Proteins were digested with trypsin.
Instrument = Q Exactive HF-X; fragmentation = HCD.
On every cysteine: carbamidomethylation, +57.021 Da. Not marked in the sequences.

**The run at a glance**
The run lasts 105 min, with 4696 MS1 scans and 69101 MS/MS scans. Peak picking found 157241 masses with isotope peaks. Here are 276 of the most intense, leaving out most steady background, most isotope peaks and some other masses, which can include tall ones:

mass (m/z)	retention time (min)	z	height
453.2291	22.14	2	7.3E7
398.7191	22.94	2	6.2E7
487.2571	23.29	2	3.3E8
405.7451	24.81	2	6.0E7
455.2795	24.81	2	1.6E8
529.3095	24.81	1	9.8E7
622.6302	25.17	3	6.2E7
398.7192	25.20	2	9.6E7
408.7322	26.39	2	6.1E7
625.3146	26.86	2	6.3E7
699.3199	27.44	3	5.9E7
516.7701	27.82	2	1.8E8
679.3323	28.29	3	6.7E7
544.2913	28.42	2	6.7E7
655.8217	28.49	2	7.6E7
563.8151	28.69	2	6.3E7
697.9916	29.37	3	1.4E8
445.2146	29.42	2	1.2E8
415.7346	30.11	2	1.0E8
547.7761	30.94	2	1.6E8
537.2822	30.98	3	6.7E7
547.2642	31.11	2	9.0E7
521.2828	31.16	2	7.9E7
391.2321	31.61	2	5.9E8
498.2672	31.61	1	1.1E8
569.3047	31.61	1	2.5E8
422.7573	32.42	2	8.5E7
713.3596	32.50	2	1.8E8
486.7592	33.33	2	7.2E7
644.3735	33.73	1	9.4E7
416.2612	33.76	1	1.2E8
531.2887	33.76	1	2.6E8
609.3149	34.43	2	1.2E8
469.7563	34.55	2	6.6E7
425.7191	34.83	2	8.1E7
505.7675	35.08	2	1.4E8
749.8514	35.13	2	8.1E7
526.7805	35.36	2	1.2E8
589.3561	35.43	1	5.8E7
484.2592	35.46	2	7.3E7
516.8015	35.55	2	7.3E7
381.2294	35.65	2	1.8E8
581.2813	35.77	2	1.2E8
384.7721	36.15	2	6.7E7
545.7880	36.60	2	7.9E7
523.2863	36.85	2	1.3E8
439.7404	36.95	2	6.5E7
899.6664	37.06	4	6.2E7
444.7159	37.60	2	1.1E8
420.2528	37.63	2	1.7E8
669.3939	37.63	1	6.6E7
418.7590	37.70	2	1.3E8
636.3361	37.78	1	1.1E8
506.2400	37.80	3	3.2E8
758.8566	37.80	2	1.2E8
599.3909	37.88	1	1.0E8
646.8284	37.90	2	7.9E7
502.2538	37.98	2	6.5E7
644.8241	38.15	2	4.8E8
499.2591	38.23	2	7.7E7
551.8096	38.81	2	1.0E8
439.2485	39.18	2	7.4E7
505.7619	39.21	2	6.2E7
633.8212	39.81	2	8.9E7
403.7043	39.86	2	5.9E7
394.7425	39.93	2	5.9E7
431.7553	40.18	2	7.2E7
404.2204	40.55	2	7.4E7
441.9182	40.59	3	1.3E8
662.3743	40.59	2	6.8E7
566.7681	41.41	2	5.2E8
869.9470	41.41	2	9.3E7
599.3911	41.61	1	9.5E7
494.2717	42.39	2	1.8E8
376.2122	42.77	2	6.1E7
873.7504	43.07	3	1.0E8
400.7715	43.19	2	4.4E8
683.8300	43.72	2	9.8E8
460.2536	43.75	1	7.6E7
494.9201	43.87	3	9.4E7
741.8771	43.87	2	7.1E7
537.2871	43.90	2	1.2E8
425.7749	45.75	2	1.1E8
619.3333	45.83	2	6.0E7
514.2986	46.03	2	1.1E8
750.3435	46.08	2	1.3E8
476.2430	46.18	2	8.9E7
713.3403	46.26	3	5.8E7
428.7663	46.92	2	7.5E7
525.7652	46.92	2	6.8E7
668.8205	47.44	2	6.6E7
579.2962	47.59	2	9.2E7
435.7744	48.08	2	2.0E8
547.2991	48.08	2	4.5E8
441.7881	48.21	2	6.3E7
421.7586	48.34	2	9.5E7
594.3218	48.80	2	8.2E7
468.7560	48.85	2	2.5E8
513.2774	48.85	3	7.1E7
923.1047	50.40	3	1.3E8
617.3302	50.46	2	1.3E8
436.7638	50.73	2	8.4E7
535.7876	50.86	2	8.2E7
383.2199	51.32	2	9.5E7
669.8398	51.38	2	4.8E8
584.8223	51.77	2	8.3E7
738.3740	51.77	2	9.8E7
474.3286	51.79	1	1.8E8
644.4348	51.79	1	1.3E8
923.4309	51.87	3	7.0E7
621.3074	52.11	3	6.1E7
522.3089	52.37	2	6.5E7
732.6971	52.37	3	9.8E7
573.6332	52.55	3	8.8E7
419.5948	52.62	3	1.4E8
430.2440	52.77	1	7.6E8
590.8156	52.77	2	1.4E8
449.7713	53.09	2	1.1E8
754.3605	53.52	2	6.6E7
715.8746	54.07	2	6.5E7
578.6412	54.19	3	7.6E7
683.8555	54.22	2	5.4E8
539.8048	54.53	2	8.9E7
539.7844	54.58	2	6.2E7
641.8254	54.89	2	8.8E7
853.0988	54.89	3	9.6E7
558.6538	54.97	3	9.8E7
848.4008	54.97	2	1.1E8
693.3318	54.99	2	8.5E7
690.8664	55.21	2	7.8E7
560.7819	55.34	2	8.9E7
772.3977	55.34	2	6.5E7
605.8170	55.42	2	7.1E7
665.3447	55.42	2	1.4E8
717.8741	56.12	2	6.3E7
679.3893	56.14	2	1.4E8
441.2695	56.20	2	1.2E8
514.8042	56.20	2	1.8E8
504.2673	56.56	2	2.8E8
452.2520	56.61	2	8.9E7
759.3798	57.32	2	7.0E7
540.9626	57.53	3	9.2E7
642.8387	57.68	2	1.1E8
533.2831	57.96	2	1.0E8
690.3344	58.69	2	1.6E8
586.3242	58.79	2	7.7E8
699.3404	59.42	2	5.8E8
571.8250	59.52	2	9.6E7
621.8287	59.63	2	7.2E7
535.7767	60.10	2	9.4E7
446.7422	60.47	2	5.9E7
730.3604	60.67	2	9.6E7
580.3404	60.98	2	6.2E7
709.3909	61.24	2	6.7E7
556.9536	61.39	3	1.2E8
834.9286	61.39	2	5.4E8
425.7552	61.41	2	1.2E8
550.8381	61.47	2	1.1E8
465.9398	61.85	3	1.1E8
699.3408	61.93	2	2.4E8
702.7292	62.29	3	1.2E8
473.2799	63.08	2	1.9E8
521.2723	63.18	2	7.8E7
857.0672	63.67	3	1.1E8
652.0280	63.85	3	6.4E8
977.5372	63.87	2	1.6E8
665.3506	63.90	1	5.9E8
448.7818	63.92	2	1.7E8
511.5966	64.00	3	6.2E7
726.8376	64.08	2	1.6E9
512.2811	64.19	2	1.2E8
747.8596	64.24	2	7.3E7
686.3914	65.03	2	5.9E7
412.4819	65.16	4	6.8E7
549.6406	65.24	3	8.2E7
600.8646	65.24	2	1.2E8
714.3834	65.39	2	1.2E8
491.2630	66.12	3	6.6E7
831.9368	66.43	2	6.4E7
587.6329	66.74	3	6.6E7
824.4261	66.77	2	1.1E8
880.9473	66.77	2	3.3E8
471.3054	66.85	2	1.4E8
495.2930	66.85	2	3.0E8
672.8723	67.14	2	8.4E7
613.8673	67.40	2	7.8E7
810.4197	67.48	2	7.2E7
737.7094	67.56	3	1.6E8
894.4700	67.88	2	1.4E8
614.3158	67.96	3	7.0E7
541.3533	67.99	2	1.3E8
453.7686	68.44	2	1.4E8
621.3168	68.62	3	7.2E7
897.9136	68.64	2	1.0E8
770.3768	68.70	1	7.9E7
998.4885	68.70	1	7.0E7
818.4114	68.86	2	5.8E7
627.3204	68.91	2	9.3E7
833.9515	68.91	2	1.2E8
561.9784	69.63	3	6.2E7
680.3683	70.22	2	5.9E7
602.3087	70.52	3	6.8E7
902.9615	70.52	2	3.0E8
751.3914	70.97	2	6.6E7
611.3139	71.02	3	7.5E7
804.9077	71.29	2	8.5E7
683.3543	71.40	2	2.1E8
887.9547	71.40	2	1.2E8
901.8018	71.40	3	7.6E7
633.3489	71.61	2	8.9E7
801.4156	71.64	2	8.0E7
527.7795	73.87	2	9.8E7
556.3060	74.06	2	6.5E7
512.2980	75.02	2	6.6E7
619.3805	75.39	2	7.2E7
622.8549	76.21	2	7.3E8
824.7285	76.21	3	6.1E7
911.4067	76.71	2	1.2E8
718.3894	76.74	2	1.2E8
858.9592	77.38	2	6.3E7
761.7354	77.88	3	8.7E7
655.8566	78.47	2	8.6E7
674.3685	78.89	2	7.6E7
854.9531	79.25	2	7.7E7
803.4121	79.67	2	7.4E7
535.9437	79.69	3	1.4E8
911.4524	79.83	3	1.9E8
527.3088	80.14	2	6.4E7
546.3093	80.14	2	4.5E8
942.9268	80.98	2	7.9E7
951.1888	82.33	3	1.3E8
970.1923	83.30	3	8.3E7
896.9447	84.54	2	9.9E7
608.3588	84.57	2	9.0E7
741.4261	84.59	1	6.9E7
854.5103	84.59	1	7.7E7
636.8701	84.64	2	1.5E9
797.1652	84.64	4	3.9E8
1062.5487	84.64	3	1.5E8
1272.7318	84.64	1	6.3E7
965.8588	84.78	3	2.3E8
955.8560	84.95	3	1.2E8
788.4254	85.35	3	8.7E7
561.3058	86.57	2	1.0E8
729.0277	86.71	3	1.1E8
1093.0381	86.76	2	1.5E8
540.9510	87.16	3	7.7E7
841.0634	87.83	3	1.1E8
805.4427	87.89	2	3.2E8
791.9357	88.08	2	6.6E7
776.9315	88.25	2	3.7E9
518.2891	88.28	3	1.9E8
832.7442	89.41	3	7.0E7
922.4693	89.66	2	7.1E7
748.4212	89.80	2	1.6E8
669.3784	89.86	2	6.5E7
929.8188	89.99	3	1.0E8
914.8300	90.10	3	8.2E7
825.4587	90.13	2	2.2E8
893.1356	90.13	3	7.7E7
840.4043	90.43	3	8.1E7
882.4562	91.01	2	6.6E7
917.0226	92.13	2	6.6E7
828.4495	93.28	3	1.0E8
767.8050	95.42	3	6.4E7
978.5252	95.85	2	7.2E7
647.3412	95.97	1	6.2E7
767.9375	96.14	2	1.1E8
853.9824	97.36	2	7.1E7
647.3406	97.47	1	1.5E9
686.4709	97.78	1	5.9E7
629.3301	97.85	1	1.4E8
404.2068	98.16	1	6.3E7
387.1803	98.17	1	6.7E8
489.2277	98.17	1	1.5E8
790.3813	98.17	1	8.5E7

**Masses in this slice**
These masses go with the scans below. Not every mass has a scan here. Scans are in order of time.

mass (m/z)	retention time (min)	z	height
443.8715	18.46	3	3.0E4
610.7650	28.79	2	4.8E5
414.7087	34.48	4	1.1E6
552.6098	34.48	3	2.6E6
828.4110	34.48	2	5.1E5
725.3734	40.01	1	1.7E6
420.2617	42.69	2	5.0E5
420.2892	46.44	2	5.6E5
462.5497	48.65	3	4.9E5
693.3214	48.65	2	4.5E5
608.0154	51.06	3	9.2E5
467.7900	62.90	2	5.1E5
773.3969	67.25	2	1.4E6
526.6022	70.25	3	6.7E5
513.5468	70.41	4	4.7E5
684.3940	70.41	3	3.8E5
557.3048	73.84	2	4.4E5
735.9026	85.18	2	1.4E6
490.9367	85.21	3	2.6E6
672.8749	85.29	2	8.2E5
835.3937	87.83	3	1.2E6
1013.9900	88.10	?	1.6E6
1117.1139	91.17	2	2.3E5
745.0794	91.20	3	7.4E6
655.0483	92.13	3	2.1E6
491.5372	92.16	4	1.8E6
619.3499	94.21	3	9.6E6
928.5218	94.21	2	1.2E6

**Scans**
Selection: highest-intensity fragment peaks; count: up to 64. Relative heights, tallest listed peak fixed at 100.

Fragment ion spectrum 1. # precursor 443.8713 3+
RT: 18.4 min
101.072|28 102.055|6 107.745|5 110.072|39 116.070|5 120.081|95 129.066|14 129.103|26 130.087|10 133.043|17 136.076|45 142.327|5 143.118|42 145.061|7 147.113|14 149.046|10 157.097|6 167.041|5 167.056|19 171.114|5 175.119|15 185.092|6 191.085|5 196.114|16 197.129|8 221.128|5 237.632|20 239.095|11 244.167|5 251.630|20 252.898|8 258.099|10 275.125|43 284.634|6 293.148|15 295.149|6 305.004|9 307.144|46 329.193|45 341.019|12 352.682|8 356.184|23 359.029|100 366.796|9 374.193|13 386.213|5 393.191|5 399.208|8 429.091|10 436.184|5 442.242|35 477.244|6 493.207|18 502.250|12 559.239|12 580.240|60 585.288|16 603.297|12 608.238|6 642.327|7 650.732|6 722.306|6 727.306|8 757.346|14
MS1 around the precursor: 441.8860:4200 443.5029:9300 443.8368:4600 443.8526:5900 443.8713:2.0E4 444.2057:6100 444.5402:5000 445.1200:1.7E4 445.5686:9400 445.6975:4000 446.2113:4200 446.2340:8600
Interpreted peaks: y1+ at 147.113 | y2+ at 307.144 | y3+ at 436.184 | y4+ at 493.207 | y5+ at 580.240 | y6+ at 727.306 | b2+ at 275.125 | b3+ at 374.193 | b4+ at 502.250 | b4++ at 251.630 | b5+ at 603.297 | y1-H2O+ at 129.103 | y1-NH3+ at 130.087 | b3-H2O+ at 356.184 | b5-H2O+ at 585.288 | b5-H2O++ at 293.148 | internal SG at 145.061 | imm Q at 101.072 | imm E at 102.055 | imm H at 110.072 | imm F at 120.081 | imm C(cam) at 133.043
Top candidate: HHVQTFSGECK
Assignment confidence: high

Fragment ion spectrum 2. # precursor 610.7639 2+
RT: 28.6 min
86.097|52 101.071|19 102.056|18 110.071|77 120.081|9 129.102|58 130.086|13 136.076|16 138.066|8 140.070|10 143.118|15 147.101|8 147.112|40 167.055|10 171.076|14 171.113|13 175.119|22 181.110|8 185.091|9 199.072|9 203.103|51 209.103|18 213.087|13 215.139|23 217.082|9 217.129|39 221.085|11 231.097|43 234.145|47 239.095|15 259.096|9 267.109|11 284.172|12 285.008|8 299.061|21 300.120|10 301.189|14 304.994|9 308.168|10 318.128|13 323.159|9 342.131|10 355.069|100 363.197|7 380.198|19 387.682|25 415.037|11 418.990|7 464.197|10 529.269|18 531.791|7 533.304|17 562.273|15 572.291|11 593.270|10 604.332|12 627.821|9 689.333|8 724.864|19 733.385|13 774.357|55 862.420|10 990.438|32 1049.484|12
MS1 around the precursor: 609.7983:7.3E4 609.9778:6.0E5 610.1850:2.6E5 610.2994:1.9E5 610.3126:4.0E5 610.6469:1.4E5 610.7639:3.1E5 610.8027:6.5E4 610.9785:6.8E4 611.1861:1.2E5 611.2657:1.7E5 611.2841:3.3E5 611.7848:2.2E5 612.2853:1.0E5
Interpreted peaks: y1+ at 175.119 | y4+ at 562.273 | y6+ at 774.357 | y6++ at 387.682 | y8+ at 990.438 | b2+ at 231.097 | b3+ at 318.128 | b2-H2O+ at 213.087 | b3-H2O+ at 300.120 | a2+ at 203.103 | internal EPD at 342.131 | imm L/I at 86.097 | imm E at 102.056
Top candidate: TESEPDCLNR
Assignment confidence: medium

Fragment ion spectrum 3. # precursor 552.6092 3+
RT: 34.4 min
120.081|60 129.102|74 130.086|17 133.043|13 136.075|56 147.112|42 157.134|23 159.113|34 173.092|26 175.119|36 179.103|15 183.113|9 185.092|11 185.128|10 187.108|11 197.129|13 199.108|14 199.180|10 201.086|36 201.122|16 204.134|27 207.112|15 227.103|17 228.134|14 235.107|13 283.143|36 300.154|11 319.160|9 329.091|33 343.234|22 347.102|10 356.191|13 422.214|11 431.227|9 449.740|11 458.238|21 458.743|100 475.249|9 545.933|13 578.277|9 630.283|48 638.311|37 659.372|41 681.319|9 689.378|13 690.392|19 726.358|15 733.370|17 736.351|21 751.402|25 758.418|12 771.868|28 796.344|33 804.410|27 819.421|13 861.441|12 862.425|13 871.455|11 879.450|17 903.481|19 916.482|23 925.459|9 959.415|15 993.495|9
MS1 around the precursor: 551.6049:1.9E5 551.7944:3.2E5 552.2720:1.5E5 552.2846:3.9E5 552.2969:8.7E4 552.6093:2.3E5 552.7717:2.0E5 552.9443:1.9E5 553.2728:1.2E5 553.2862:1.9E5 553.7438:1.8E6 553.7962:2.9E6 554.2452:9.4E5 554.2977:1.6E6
Interpreted peaks: y1+ at 147.112 | y2+ at 204.134 | y3+ at 319.160 | y6+ at 578.277 | y9+ at 925.459 | y14++ at 736.351 | y15++ at 771.868 | b2+ at 185.128 | y1-H2O+ at 129.102 | y1-NH3+ at 130.086 | y2-NH3+ at 187.108 | a2+ at 157.134 | imm F at 120.081
Top candidate: IASGQHHSIFSTADGK
Assignment confidence: fairly high

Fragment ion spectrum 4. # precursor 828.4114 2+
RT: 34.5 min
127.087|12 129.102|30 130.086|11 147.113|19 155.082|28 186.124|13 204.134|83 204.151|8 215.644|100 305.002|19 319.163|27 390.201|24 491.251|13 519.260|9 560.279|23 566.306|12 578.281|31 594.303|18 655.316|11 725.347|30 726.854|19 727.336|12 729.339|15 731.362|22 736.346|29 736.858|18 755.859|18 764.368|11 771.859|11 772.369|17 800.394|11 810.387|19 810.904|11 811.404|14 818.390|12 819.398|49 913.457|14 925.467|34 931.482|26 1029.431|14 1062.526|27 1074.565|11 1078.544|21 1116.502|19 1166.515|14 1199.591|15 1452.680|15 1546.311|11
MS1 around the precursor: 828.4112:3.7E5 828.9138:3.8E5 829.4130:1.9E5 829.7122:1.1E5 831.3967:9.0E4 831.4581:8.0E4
Same neutral mass as scan 3, at another charge and at about the same time. Recurring here: that scan's y1+, y2+, y3+, y6+, y9+, y14++ and y15++.
Interpreted peaks: y1+ at 147.113 | y2+ at 204.134 | y3+ at 319.163 | y4+ at 390.201 | y5+ at 491.251 | y6+ at 578.281 | y7+ at 725.347 | y9+ at 925.467 | y10+ at 1062.526 | y11+ at 1199.591 | y14++ at 736.346 | y15++ at 771.859 | b6+ at 594.303 | b7+ at 731.362 | b8+ at 818.390 | b9+ at 931.482 | b10+ at 1078.544 | b14+ at 1452.680 | b14++ at 726.854 | y1-H2O+ at 129.102 | y1-NH3+ at 130.086 | y2-H2O+ at 186.124 | y12-H2O++ at 655.316 | y14-H2O++ at 727.336 | b8-H2O+ at 800.394 | b9-H2O+ at 913.457 | a6+ at 566.306 | prec-H2O++ at 819.398
Top candidate: IASGQHHSIFSTADGK
Assignment confidence: high

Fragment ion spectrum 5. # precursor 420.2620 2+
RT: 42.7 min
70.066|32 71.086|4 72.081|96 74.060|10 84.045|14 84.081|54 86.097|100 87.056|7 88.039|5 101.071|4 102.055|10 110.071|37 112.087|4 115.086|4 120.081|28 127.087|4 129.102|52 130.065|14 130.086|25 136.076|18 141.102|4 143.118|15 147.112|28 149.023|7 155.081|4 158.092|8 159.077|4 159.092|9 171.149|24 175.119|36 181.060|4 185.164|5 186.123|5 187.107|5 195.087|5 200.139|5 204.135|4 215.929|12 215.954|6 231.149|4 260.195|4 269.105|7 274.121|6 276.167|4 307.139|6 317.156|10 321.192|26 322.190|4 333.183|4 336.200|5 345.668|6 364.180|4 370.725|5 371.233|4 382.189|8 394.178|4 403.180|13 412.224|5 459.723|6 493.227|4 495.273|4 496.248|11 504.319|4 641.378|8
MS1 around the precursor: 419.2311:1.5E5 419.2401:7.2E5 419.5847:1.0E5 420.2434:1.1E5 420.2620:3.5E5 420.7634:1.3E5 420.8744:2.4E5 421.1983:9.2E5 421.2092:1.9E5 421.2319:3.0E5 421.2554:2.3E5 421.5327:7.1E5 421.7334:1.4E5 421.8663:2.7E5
Interpreted peaks: y1+ at 147.112 | y2+ at 260.195 | y4+ at 504.319 | y5+ at 641.378 | y5++ at 321.192 | y6++ at 370.725 | b3+ at 336.200 | y1-H2O+ at 129.102 | y1-NH3+ at 130.086 | a2+ at 171.149 | internal HM at 269.105 | internal HML at 382.189 | internal HMLL at 495.273 | imm V at 72.081 | imm K-NH3 at 84.081 | imm L/I at 86.097 | imm H at 110.071
Top candidate: VVHMLLK
Assignment confidence: fairly high

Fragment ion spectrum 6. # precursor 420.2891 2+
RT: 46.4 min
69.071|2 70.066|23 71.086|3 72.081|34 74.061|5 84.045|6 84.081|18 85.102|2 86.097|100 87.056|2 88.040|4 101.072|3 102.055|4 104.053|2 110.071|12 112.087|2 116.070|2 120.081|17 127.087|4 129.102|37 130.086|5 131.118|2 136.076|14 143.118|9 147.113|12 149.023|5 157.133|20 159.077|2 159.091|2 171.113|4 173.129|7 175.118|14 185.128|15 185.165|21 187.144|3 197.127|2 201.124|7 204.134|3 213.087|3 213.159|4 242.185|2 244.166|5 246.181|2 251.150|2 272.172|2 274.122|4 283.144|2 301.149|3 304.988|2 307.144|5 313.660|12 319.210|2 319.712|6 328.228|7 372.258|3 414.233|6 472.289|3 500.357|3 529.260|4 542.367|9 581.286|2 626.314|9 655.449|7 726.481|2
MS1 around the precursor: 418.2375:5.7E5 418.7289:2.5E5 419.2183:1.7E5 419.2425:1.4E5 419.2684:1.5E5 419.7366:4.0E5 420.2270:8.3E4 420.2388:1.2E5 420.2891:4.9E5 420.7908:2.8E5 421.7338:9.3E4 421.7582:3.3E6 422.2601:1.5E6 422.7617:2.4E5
Interpreted peaks: y1+ at 147.113 | y2+ at 244.166 | y3+ at 372.258 | y5+ at 542.367 | y6+ at 655.449 | y6++ at 328.228 | y7+ at 726.481 | b2+ at 185.128 | y1-H2O+ at 129.102 | y1-NH3+ at 130.086 | y6-NH3++ at 319.712 | a2+ at 157.133 | imm P at 70.066 | imm K-NH3 at 84.081 | imm L/I at 86.097
Top candidate: LALGLKPK
Assignment confidence: high

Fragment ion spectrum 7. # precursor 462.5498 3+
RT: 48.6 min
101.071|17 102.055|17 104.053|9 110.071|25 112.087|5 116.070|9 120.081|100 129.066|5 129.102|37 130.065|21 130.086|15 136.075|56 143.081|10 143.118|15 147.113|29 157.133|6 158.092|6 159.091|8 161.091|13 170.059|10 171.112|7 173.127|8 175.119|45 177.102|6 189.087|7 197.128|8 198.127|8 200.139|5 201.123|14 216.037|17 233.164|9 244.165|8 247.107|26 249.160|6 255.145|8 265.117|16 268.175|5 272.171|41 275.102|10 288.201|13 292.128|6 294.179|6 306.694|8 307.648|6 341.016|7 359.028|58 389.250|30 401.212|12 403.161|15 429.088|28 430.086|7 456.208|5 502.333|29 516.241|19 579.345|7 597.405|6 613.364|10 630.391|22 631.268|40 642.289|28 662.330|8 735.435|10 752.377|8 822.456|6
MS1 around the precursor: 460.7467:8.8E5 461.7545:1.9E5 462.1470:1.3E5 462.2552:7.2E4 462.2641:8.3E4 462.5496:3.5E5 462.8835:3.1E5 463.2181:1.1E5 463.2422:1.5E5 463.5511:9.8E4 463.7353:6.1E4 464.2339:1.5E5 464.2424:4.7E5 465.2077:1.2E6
Interpreted peaks: y1+ at 175.119 | y2+ at 272.171 | y3+ at 401.212 | y4+ at 516.241 | y5+ at 631.268 | b4+ at 456.208 | b5+ at 642.289 | y1-NH3+ at 158.092 | y2-NH3+ at 255.145 | imm E at 102.055 | imm R-NH3 at 112.087 | imm W at 159.091
Top candidate: KPDDWLDDEPR
Assignment confidence: high

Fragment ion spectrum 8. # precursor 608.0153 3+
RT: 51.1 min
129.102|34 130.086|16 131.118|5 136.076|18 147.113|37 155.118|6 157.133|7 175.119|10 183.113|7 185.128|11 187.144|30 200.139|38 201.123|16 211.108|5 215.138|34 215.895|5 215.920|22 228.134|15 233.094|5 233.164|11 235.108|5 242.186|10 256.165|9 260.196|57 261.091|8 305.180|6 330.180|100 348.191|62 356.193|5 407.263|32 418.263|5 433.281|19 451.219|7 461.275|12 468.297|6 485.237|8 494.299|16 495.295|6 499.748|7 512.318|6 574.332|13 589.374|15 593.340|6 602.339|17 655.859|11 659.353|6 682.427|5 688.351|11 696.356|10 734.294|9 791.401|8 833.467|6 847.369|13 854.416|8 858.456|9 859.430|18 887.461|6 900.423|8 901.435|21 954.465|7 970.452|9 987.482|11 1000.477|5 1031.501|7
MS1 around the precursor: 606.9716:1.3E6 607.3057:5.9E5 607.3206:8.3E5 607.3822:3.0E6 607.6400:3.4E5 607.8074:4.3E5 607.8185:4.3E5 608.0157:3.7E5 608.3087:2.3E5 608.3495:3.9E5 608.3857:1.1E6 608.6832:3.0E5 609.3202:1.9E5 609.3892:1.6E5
Interpreted peaks: y1+ at 175.119 | y8+ at 887.461 | y12++ at 655.859 | y15++ at 833.467 | b4+ at 512.318 | b6+ at 682.427 | b8++ at 468.297 | b10++ at 574.332 | b4-H2O+ at 494.299 | b4-NH3+ at 495.295 | prec-NH3+++ at 602.339
Top candidate: RLLELGPRPDVATQTR
Assignment confidence: fairly high

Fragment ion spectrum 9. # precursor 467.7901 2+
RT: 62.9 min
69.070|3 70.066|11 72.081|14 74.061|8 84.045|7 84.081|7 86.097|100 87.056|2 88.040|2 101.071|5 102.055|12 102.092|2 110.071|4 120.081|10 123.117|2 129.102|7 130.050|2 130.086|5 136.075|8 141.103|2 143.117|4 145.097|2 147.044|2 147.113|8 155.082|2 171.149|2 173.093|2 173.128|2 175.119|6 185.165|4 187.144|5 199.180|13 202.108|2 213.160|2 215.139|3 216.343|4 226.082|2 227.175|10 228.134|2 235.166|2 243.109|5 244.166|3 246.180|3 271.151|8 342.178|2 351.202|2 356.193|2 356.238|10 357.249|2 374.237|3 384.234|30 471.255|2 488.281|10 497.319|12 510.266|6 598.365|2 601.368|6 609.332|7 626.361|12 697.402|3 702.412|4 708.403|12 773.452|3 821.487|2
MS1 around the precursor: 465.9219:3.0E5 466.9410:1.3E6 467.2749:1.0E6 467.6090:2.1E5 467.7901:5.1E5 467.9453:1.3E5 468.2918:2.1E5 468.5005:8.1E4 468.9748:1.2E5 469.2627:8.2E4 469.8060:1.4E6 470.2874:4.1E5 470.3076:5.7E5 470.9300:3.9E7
Interpreted peaks: y1+ at 175.119 | y4+ at 510.266 | y5+ at 609.332 | y6+ at 708.403 | y7+ at 821.487 | b2+ at 227.175 | a2+ at 199.180 | internal LV-CO at 185.165 | internal LV at 213.160 | imm V at 72.081 | imm T at 74.061 | imm L/I at 86.097 | imm F at 120.081
Top candidate: ILVVTSFR
Assignment confidence: medium
Likely co-fragmented peptide: RNLIEATLNQVK, charge 3, m/z 466.94; its peaks: y1+ at 147.113 | y2+ at 246.180 | b2+ at 271.151 | y3+ at 374.237 | b3+ at 384.234 | y4+ at 488.281 | b4+ at 497.319 | y5+ at 601.368 | b5+ at 626.361 | b6+ at 697.402 | y6+ at 702.412 | y7+ at 773.452

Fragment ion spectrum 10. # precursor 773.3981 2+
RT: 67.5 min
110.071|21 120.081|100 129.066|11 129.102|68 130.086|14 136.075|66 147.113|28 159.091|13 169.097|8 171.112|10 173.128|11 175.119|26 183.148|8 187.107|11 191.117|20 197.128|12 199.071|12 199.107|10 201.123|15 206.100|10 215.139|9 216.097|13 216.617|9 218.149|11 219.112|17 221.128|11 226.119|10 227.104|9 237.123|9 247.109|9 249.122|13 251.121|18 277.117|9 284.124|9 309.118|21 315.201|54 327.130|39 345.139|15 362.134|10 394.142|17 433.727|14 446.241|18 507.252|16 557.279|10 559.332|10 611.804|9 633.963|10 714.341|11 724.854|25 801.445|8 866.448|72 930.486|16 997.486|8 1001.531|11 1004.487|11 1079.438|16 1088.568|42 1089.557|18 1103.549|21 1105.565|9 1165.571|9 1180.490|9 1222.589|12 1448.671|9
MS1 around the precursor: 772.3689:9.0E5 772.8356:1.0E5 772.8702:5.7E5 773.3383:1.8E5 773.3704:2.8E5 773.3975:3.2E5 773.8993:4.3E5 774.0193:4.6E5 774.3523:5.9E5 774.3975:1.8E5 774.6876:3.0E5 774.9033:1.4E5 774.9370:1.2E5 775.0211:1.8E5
Interpreted peaks: y1+ at 147.113 | y2+ at 218.149 | y3+ at 315.201 | y4+ at 446.241 | y5+ at 559.332 | y7+ at 801.445 | y8+ at 930.486 | y9+ at 1001.531 | y10+ at 1088.568 | b3+ at 345.139 | y1-H2O+ at 129.102 | y1-NH3+ at 130.086 | y2-NH3+ at 201.123 | b2-H2O+ at 199.071 | b3-H2O+ at 327.130
Top candidate: ESQISAEIELMPAK
Assignment confidence: high

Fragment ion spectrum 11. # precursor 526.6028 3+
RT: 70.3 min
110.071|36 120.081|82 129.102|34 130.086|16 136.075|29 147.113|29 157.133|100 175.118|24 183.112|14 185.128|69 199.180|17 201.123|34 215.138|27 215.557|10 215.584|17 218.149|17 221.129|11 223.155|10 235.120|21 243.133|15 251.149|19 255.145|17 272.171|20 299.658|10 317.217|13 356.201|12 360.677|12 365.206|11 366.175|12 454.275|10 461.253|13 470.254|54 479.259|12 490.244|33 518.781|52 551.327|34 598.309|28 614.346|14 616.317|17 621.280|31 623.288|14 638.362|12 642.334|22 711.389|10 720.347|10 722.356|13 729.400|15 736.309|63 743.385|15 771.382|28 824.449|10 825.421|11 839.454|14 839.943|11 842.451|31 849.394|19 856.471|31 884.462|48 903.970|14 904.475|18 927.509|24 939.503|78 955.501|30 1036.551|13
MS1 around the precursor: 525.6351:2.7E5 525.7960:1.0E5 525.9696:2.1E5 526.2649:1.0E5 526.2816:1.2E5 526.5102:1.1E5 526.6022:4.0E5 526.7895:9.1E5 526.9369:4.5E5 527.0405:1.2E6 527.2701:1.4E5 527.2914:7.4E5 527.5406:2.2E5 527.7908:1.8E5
Interpreted peaks: y1+ at 175.118 | y2+ at 272.171 | y4+ at 490.244 | y5+ at 621.280 | y6+ at 736.309 | y7+ at 849.394 | b3+ at 366.175 | b4+ at 479.259 | b5+ at 616.317 | b6+ at 729.400 | b6++ at 365.206 | y2-NH3+ at 255.145 | b4-H2O+ at 461.253 | b5-H2O+ at 598.309 | b5-H2O++ at 299.658 | b6-H2O+ at 711.389 | b6-H2O++ at 356.201 | b8-H2O+ at 939.503 | b8-H2O++ at 470.254 | a2+ at 201.123 | imm H at 110.071
Top candidate: EVHLHLLDMSMPR
Assignment confidence: high

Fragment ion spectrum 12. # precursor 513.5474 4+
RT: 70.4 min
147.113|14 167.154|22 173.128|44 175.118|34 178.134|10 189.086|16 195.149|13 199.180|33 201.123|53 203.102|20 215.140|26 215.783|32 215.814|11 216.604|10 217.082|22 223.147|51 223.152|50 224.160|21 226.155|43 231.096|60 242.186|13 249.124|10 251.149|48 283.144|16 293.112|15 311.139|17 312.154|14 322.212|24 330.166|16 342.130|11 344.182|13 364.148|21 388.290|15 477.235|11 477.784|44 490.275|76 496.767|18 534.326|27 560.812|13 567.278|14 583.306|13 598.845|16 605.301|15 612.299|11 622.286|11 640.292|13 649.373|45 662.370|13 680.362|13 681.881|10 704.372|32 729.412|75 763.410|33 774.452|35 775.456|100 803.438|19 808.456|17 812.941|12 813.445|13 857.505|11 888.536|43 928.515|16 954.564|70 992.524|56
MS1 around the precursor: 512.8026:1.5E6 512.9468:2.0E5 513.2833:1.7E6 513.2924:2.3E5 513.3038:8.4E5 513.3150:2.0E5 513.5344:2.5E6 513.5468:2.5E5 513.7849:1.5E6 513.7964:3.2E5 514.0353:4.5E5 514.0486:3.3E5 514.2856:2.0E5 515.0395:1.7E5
Interpreted peaks: y1+ at 175.118 | y8+ at 992.524 | y8++ at 496.767 | y9++ at 560.812 | y11++ at 681.881 | y12++ at 763.410 | y13++ at 812.941 | a2+ at 199.180 | y13++ M+1 at 813.445
Top candidate: ILSLVYEIKPELHQNVR
Assignment confidence: fairly high

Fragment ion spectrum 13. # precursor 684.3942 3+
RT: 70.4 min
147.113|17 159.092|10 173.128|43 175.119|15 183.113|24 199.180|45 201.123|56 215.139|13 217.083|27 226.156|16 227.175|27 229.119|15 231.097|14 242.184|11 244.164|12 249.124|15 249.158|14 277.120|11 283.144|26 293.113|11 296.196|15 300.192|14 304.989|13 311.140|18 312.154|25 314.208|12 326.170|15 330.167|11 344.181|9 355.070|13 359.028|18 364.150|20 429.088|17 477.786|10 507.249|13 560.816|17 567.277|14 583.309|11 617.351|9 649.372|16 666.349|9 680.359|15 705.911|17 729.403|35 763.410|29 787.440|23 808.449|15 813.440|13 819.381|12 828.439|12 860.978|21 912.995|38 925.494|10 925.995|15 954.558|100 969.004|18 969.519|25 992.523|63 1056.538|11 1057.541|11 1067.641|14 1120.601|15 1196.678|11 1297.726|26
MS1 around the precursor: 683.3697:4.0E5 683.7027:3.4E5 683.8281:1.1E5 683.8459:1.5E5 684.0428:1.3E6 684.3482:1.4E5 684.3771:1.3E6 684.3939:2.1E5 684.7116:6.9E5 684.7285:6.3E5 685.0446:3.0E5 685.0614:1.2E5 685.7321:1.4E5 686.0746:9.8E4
The same neutral mass as scan 12, at another charge and at about the same time. Shared peaks include scan 12's y1+, y8+, y9++ and y12++.
Interpreted peaks: y1+ at 175.119 | y8+ at 992.523 | y9+ at 1120.601 | y9++ at 560.816 | y10++ at 617.351 | y12++ at 763.410 | y15++ at 912.995 | b2+ at 227.175 | b3+ at 314.208 | y14-NH3++ at 860.978 | b3-H2O+ at 296.196 | a2+ at 199.180 | internal SLV at 300.192
Top candidate: ILSLVYEIKPELHQNVR
Assignment confidence: fairly high

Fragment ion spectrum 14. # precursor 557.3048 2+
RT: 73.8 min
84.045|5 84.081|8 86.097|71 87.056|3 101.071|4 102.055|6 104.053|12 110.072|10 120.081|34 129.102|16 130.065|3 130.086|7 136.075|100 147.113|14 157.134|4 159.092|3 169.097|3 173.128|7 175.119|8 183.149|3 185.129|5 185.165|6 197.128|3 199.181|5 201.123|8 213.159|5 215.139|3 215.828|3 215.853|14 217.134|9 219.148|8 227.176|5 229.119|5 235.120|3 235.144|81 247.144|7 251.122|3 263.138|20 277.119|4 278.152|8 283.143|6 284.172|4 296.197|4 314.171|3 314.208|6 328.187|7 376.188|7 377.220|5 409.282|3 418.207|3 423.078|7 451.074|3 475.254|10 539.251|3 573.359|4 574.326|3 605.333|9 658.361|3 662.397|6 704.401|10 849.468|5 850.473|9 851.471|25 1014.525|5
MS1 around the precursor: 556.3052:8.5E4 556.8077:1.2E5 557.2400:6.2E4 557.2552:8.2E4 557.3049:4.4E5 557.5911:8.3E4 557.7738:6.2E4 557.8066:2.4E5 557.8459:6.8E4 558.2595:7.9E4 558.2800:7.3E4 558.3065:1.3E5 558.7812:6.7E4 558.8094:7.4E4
Interpreted peaks: y1+ at 147.113 | y2+ at 278.152 | y3+ at 377.220 | y5+ at 605.333 | y6+ at 704.401 | y7+ at 851.471 | y8+ at 1014.525 | b2+ at 263.138 | y1-H2O+ at 129.102 | y1-NH3+ at 130.086 | a2+ at 235.144 | internal VE-CO at 201.123 | internal FV-CO at 219.148 | internal VE at 229.119 | internal FV at 247.144 | internal VEV at 328.187 | internal FVE at 376.188 | internal FVEV at 475.254 | internal YFVE at 539.251 | imm E-H2O at 84.045 | imm K-NH3 at 84.081 | imm E at 102.055 | imm M at 104.053 | imm F at 120.081 | imm Y at 136.075
Top candidate: VYFVEVVMK
Assignment confidence: high

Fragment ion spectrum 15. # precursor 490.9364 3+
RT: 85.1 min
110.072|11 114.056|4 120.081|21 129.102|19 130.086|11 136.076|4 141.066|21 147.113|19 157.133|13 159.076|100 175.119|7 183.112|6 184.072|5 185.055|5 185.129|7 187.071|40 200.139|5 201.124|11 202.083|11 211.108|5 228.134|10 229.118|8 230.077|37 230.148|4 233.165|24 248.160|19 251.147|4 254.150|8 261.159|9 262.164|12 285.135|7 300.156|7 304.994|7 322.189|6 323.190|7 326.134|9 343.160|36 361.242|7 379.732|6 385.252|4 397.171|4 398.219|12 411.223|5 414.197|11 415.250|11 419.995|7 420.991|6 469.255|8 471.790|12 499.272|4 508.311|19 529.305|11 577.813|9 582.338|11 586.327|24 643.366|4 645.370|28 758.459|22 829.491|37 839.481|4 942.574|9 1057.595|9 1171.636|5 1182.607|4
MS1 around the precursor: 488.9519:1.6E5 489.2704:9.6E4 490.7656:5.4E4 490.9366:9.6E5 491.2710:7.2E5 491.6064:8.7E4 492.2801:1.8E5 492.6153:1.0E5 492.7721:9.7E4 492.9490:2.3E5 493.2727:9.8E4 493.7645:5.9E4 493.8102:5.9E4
Interpreted peaks: y1+ at 147.113 | y2+ at 248.160 | y3+ at 361.242 | y4+ at 508.311 | y5+ at 645.370 | y5++ at 323.190 | y6+ at 758.459 | y6++ at 379.732 | y7+ at 829.491 | y7++ at 415.250 | y8+ at 942.574 | y8++ at 471.790 | y9+ at 1057.595 | y9++ at 529.305 | y10+ at 1171.636 | y10++ at 586.327 | b2+ at 187.071 | b3+ at 300.156 | b4+ at 414.197 | y1-H2O+ at 129.102 | y1-NH3+ at 130.086 | y2-H2O+ at 230.148 | y10-NH3++ at 577.813 | b4-NH3+ at 397.171 | a2+ at 159.076 | internal AI-CO at 157.133 | internal AI at 185.129 | internal IN-CO at 200.139 | internal DL-CO at 201.124 | internal ND-CO at 202.083 | internal IN at 228.134 | internal DL at 229.118 | internal ND at 230.077 | internal FL-CO at 233.165 | internal FL at 261.159 | internal HF at 285.135 | internal ALH at 322.189 | internal IND at 343.160 | internal LHF at 398.219 | internal ALHF at 469.255 | imm H at 110.072 | imm F at 120.081
Top candidate: DAINDLALHFLTK
Assignment confidence: high

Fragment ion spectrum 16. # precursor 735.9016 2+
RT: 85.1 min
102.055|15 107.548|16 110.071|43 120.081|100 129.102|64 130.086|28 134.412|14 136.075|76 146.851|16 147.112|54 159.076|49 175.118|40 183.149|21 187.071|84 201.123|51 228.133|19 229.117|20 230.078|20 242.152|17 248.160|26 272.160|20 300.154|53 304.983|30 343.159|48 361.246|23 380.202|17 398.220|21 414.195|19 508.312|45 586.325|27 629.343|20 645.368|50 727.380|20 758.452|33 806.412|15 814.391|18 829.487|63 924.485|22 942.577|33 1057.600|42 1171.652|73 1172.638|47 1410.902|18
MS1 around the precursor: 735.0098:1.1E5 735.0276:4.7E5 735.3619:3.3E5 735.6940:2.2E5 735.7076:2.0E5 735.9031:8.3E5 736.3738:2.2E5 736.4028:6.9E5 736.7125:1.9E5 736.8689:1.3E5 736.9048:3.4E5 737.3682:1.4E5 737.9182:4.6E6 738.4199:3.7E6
Same neutral mass as scan 15, in a different charge state and at about the same time. Recurring here: scan 15's y4+, y5+, y6+, y7+, y8+, y9+, y10+ and y10++.
Interpreted peaks: y1+ at 147.112 | y2+ at 248.160 | y3+ at 361.246 | y4+ at 508.312 | y5+ at 645.368 | y6+ at 758.452 | y7+ at 829.487 | y8+ at 942.577 | y9+ at 1057.600 | y10+ at 1171.652 | y10++ at 586.325 | b2+ at 187.071 | b3+ at 300.154 | b4+ at 414.195 | y1-H2O+ at 129.102 | y1-NH3+ at 130.086 | a2+ at 159.076 | a3+ at 272.160 | prec-NH3++ at 727.380 | internal DL-CO at 201.123 | internal IN at 228.133 | internal DL at 229.117 | internal ND at 230.078 | internal IND at 343.159 | internal LHF at 398.220 | imm H at 110.071 | imm F at 120.081
Top candidate: DAINDLALHFLTK
Assignment confidence: high

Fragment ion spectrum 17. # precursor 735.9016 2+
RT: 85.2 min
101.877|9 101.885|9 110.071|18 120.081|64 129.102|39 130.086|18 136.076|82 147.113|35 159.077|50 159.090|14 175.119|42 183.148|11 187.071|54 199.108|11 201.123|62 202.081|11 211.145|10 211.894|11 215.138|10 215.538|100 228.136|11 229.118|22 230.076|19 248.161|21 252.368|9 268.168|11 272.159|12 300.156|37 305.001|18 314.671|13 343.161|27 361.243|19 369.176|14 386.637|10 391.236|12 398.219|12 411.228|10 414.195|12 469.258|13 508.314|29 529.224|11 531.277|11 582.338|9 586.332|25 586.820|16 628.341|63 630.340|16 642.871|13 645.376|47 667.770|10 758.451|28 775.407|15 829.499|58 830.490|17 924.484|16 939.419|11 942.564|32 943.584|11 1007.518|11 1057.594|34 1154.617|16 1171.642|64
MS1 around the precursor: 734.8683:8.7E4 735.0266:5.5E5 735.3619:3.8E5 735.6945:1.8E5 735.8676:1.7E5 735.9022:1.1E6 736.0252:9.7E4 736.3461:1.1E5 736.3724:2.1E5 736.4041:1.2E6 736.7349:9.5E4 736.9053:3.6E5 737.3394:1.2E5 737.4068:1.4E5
The same precursor as scan 16 and at about the same time. Recurring here: scan 16's y4+, y5+, y6+, y7+, y8+, y9+, y10+ and y10++.
Interpreted peaks: y1+ at 147.113 | y2+ at 248.161 | y3+ at 361.243 | y4+ at 508.314 | y5+ at 645.376 | y6+ at 758.451 | y7+ at 829.499 | y8+ at 942.564 | y9+ at 1057.594 | y10+ at 1171.642 | y10++ at 586.332 | y11++ at 642.871 | b2+ at 187.071 | b3+ at 300.156 | b4+ at 414.195 | b5+ at 529.224 | y1-H2O+ at 129.102 | y1-NH3+ at 130.086 | y5-NH3+ at 628.341 | y10-NH3+ at 1154.617 | a2+ at 159.077 | a3+ at 272.159 | internal DL-CO at 201.123 | internal ND-CO at 202.081 | internal LT at 215.138 | internal IN at 228.136 | internal DL at 229.118 | internal ND at 230.076 | internal IND at 343.161 | internal LHF at 398.219 | internal ALHF at 469.258 | imm H at 110.071 | imm F at 120.081
Top candidate: DAINDLALHFLTK
Assignment confidence: high

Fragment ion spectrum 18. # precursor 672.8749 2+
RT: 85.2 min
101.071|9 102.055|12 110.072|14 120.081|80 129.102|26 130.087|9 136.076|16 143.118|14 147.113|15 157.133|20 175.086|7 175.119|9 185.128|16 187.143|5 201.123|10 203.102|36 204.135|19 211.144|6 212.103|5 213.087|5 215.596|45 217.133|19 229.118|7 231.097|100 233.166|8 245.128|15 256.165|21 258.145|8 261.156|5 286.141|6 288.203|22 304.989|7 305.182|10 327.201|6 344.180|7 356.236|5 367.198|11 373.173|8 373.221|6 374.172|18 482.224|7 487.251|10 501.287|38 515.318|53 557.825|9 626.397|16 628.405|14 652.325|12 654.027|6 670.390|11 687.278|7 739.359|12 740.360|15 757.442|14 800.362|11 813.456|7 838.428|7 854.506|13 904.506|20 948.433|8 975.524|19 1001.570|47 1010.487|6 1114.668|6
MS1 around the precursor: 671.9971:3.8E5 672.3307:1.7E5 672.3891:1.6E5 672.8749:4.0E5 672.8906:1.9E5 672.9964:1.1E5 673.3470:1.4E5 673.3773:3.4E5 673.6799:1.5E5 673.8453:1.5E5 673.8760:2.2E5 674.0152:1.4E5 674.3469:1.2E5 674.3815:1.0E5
Interpreted peaks: y1+ at 147.113 | y2+ at 204.135 | y3+ at 305.182 | y5+ at 515.318 | y6+ at 628.405 | y7+ at 757.442 | y8+ at 904.506 | y9+ at 1001.570 | y9++ at 501.287 | y10+ at 1114.668 | y10++ at 557.825 | b2+ at 231.097 | b3+ at 344.180 | y1-H2O+ at 129.102 | y1-NH3+ at 130.087 | b2-H2O+ at 213.087 | a2+ at 203.102 | internal LP at 211.144 | internal PF-CO at 217.133 | internal PF at 245.128 | internal PFE at 374.172 | internal ELPF at 487.251 | imm E at 102.055 | imm F at 120.081
Top candidate: TELPFEIPLTGK
Assignment confidence: high

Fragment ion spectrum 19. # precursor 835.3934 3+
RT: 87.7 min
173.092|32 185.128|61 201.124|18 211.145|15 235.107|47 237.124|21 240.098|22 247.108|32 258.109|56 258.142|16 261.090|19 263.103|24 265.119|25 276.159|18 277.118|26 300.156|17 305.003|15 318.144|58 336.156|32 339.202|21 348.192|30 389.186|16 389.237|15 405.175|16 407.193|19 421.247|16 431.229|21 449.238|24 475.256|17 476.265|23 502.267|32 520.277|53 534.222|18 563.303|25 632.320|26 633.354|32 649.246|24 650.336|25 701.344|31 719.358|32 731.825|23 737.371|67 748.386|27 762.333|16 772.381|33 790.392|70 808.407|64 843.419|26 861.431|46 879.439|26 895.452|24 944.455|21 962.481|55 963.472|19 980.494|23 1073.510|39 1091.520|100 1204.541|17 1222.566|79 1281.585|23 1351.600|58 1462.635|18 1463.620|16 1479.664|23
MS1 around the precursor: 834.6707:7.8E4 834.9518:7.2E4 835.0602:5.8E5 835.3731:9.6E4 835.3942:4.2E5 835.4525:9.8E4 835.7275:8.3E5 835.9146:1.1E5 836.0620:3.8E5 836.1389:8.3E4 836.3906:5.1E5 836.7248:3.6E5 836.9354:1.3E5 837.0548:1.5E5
Interpreted peaks: none made
Top candidate: unknown

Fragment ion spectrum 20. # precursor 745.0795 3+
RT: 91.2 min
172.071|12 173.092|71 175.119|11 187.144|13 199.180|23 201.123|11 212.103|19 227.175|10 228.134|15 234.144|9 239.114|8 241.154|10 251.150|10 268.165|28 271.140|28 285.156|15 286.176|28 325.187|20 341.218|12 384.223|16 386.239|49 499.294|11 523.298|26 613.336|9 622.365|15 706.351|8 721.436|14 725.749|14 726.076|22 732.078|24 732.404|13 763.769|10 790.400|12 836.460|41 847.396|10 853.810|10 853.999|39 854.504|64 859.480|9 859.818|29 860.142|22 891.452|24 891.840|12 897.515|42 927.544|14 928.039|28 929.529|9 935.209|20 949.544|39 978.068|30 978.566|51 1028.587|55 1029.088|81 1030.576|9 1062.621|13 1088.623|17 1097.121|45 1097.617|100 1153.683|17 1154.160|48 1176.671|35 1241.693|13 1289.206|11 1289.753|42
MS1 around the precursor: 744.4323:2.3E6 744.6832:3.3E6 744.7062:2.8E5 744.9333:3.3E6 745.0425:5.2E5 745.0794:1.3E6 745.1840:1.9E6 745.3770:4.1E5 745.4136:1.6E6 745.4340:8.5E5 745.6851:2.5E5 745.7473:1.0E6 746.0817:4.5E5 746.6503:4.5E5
Interpreted peaks: y4+ at 386.239 | y5+ at 523.298 | y6+ at 622.365 | y7+ at 721.436 | y8+ at 836.460 | y9+ at 949.544 | y10+ at 1062.621 | y11+ at 1176.671 | y12+ at 1289.753 | b2+ at 173.092 | b3+ at 286.176 | y2-NH3+ at 201.123 | b3-H2O+ at 268.165 | internal IIN at 341.218
Top candidate: ATISNDGATIINLLDVVHPAAK
Assignment confidence: high

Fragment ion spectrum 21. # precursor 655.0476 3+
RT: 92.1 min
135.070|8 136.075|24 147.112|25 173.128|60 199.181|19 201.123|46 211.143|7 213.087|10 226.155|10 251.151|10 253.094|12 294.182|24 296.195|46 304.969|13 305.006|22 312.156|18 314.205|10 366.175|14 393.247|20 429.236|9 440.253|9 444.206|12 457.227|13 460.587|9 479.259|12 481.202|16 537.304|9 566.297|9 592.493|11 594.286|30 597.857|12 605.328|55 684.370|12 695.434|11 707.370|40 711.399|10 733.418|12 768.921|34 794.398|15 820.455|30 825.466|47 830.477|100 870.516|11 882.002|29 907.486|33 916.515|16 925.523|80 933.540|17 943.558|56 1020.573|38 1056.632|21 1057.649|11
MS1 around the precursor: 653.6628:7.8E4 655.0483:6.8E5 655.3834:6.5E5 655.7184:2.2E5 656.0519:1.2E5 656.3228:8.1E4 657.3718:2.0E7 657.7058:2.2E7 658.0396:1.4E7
Interpreted peaks: y1+ at 147.112 | y2+ at 294.182 | y3+ at 393.247 | y5+ at 605.328 | y6+ at 733.418 | y7+ at 830.477 | y8+ at 943.558 | y9+ at 1056.632 | y12++ at 711.399 | y13++ at 768.921 | y14++ at 825.466 | y15++ at 882.002 | y16++ at 925.523 | b2+ at 201.123 | b3+ at 314.205 | b8+ at 907.486 | b9+ at 1020.573 | y16-H2O++ at 916.515 | b3-H2O+ at 296.195 | a2+ at 173.128 | internal IP at 211.143 | internal PN(deam) at 213.087 | internal PK at 226.155 | internal HI at 251.151 | internal DH at 253.094 | internal PN(deam)V at 312.156 | internal LDH at 366.175 | internal SLLD at 429.236 | internal LDLD at 457.227 | internal LDHI at 479.259 | internal DLDH at 481.202 | internal PKPN(deam)V at 537.304 | internal PKPN(deam)VF at 684.370
Top candidate: ISLLDLDHIIPKPN(deam)VFK
Assignment confidence: high

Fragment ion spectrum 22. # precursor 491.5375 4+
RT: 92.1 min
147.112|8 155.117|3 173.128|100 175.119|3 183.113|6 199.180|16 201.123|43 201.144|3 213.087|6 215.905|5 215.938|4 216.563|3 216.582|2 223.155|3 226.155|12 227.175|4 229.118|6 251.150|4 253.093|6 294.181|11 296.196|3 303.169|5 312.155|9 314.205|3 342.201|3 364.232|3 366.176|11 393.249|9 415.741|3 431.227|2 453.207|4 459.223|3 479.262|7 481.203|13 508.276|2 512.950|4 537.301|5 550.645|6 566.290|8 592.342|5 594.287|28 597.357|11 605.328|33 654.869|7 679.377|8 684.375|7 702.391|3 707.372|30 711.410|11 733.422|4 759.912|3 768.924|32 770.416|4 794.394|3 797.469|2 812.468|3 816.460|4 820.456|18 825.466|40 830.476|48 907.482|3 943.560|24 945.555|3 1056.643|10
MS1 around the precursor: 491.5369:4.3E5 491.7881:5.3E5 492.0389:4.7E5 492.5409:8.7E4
Same neutral mass as scan 21, in a different charge state and at about the same time. The peaks in common include that scan's y5+, y6+, y7+, y8+, y9+, y12++, y13++ and y14++.
Interpreted peaks: y1+ at 147.112 | y2+ at 294.181 | y3+ at 393.249 | y4+ at 508.276 | y5+ at 605.328 | y5++ at 303.169 | y6+ at 733.422 | y7+ at 830.476 | y7++ at 415.741 | y8+ at 943.560 | y9+ at 1056.643 | y10++ at 597.357 | y11++ at 654.869 | y12++ at 711.410 | y13++ at 768.924 | y13+++ at 512.950 | y14++ at 825.466 | y14+++ at 550.645 | b2+ at 201.123 | b3+ at 314.205 | b8+ at 907.482 | y13-H2O++ at 759.912 | y14-H2O++ at 816.460 | b2-H2O+ at 183.113 | b3-H2O+ at 296.196 | a2+ at 173.128 | internal LL-CO at 199.180 | internal PN(deam) at 213.087 | internal HI-CO at 223.155 | internal PK at 226.155 | internal LL at 227.175 | internal LD at 229.118 | internal HI at 251.150 | internal DH at 253.093 | internal PN(deam)V at 312.155 | internal LLD at 342.201 | internal HII at 364.232 | internal LDH at 366.176 | internal PN(deam)VF at 459.223 | internal LDHI at 479.262 | internal DLDH at 481.203 | internal PKPN(deam)V at 537.301 | internal PKPN(deam)VF at 684.375
Top candidate: ISLLDLDHIIPKPN(deam)VFK
Assignment confidence: high

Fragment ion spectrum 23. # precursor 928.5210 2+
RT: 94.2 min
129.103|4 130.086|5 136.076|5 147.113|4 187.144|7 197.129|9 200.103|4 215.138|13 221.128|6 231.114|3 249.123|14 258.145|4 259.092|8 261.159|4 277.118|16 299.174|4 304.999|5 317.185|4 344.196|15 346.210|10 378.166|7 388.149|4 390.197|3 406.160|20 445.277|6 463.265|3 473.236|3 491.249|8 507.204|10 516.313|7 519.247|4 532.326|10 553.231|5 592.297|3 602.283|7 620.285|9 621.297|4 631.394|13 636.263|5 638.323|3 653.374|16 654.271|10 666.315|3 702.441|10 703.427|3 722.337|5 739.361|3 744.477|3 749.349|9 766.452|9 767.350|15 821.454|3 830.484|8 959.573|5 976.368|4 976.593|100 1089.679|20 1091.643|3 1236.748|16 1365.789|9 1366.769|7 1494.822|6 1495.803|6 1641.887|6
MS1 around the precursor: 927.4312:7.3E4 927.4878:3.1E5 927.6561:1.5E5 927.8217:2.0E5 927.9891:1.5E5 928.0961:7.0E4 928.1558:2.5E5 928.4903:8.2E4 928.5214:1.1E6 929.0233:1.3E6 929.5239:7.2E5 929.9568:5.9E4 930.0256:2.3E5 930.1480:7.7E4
Interpreted peaks: y1+ at 147.113 | y3+ at 346.210 | y4+ at 445.277 | y5+ at 516.313 | y6+ at 653.374 | y7+ at 766.452 | y9+ at 976.593 | y10+ at 1089.679 | y11+ at 1236.748 | y12+ at 1365.789 | y13+ at 1494.822 | y14+ at 1641.887 | y14++ at 821.454 | b2+ at 215.138 | b4+ at 491.249 | b5+ at 620.285 | b6+ at 767.350 | y1-H2O+ at 129.103 | y1-NH3+ at 130.086 | y2-NH3+ at 258.145 | y9-NH3+ at 959.573 | b2-H2O+ at 197.129 | b3-H2O+ at 344.196 | b4-H2O+ at 473.236 | b5-H2O+ at 602.283 | b6-H2O+ at 749.349 | a2+ at 187.144 | a5+ at 592.297 | a6+ at 739.361 | internal AQ at 200.103 | internal TF-CO at 221.128 | internal TF-H2O at 231.114 | internal TF at 249.123 | internal EE at 259.092 | internal FL at 261.159 | internal FE at 277.118 | internal TFE at 378.166 | internal FEE-H2O at 388.149 | internal FEE at 406.160 | internal TFEE at 507.204 | internal EEFL at 519.247 | internal PILHA at 532.326 | internal FEEF at 553.231 | internal PILHAV at 631.394
Top candidate: ITFEEFLPILHAVAQK
Assignment confidence: high

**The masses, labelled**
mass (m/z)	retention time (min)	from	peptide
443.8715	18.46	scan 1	HHVQTFSGECK
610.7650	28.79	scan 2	TESEPDCLNR (uncertain)
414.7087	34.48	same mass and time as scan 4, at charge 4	IASGQHHSIFSTADGK
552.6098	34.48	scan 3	IASGQHHSIFSTADGK
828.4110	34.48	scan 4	IASGQHHSIFSTADGK
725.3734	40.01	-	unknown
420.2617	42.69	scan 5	VVHMLLK
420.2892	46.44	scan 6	LALGLKPK
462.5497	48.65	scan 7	KPDDWLDDEPR
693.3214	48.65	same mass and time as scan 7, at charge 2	KPDDWLDDEPR
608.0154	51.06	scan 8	RLLELGPRPDVATQTR
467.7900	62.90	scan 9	ILVVTSFR (uncertain)
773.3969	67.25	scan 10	ESQISAEIELMPAK
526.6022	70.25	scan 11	EVHLHLLDMSMPR
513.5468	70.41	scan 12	ILSLVYEIKPELHQNVR
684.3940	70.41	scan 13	ILSLVYEIKPELHQNVR
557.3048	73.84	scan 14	VYFVEVVMK
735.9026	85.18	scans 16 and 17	DAINDLALHFLTK
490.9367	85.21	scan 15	DAINDLALHFLTK
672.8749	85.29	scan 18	TELPFEIPLTGK
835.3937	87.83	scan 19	unknown
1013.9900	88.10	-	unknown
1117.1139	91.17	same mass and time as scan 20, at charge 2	ATISNDGATIINLLDVVHPAAK
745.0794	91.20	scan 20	ATISNDGATIINLLDVVHPAAK
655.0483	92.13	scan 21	ISLLDLDHIIPKPN(deam)VFK
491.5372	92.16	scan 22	ISLLDLDHIIPKPN(deam)VFK
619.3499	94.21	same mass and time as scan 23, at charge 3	ITFEEFLPILHAVAQK
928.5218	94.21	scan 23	ITFEEFLPILHAVAQK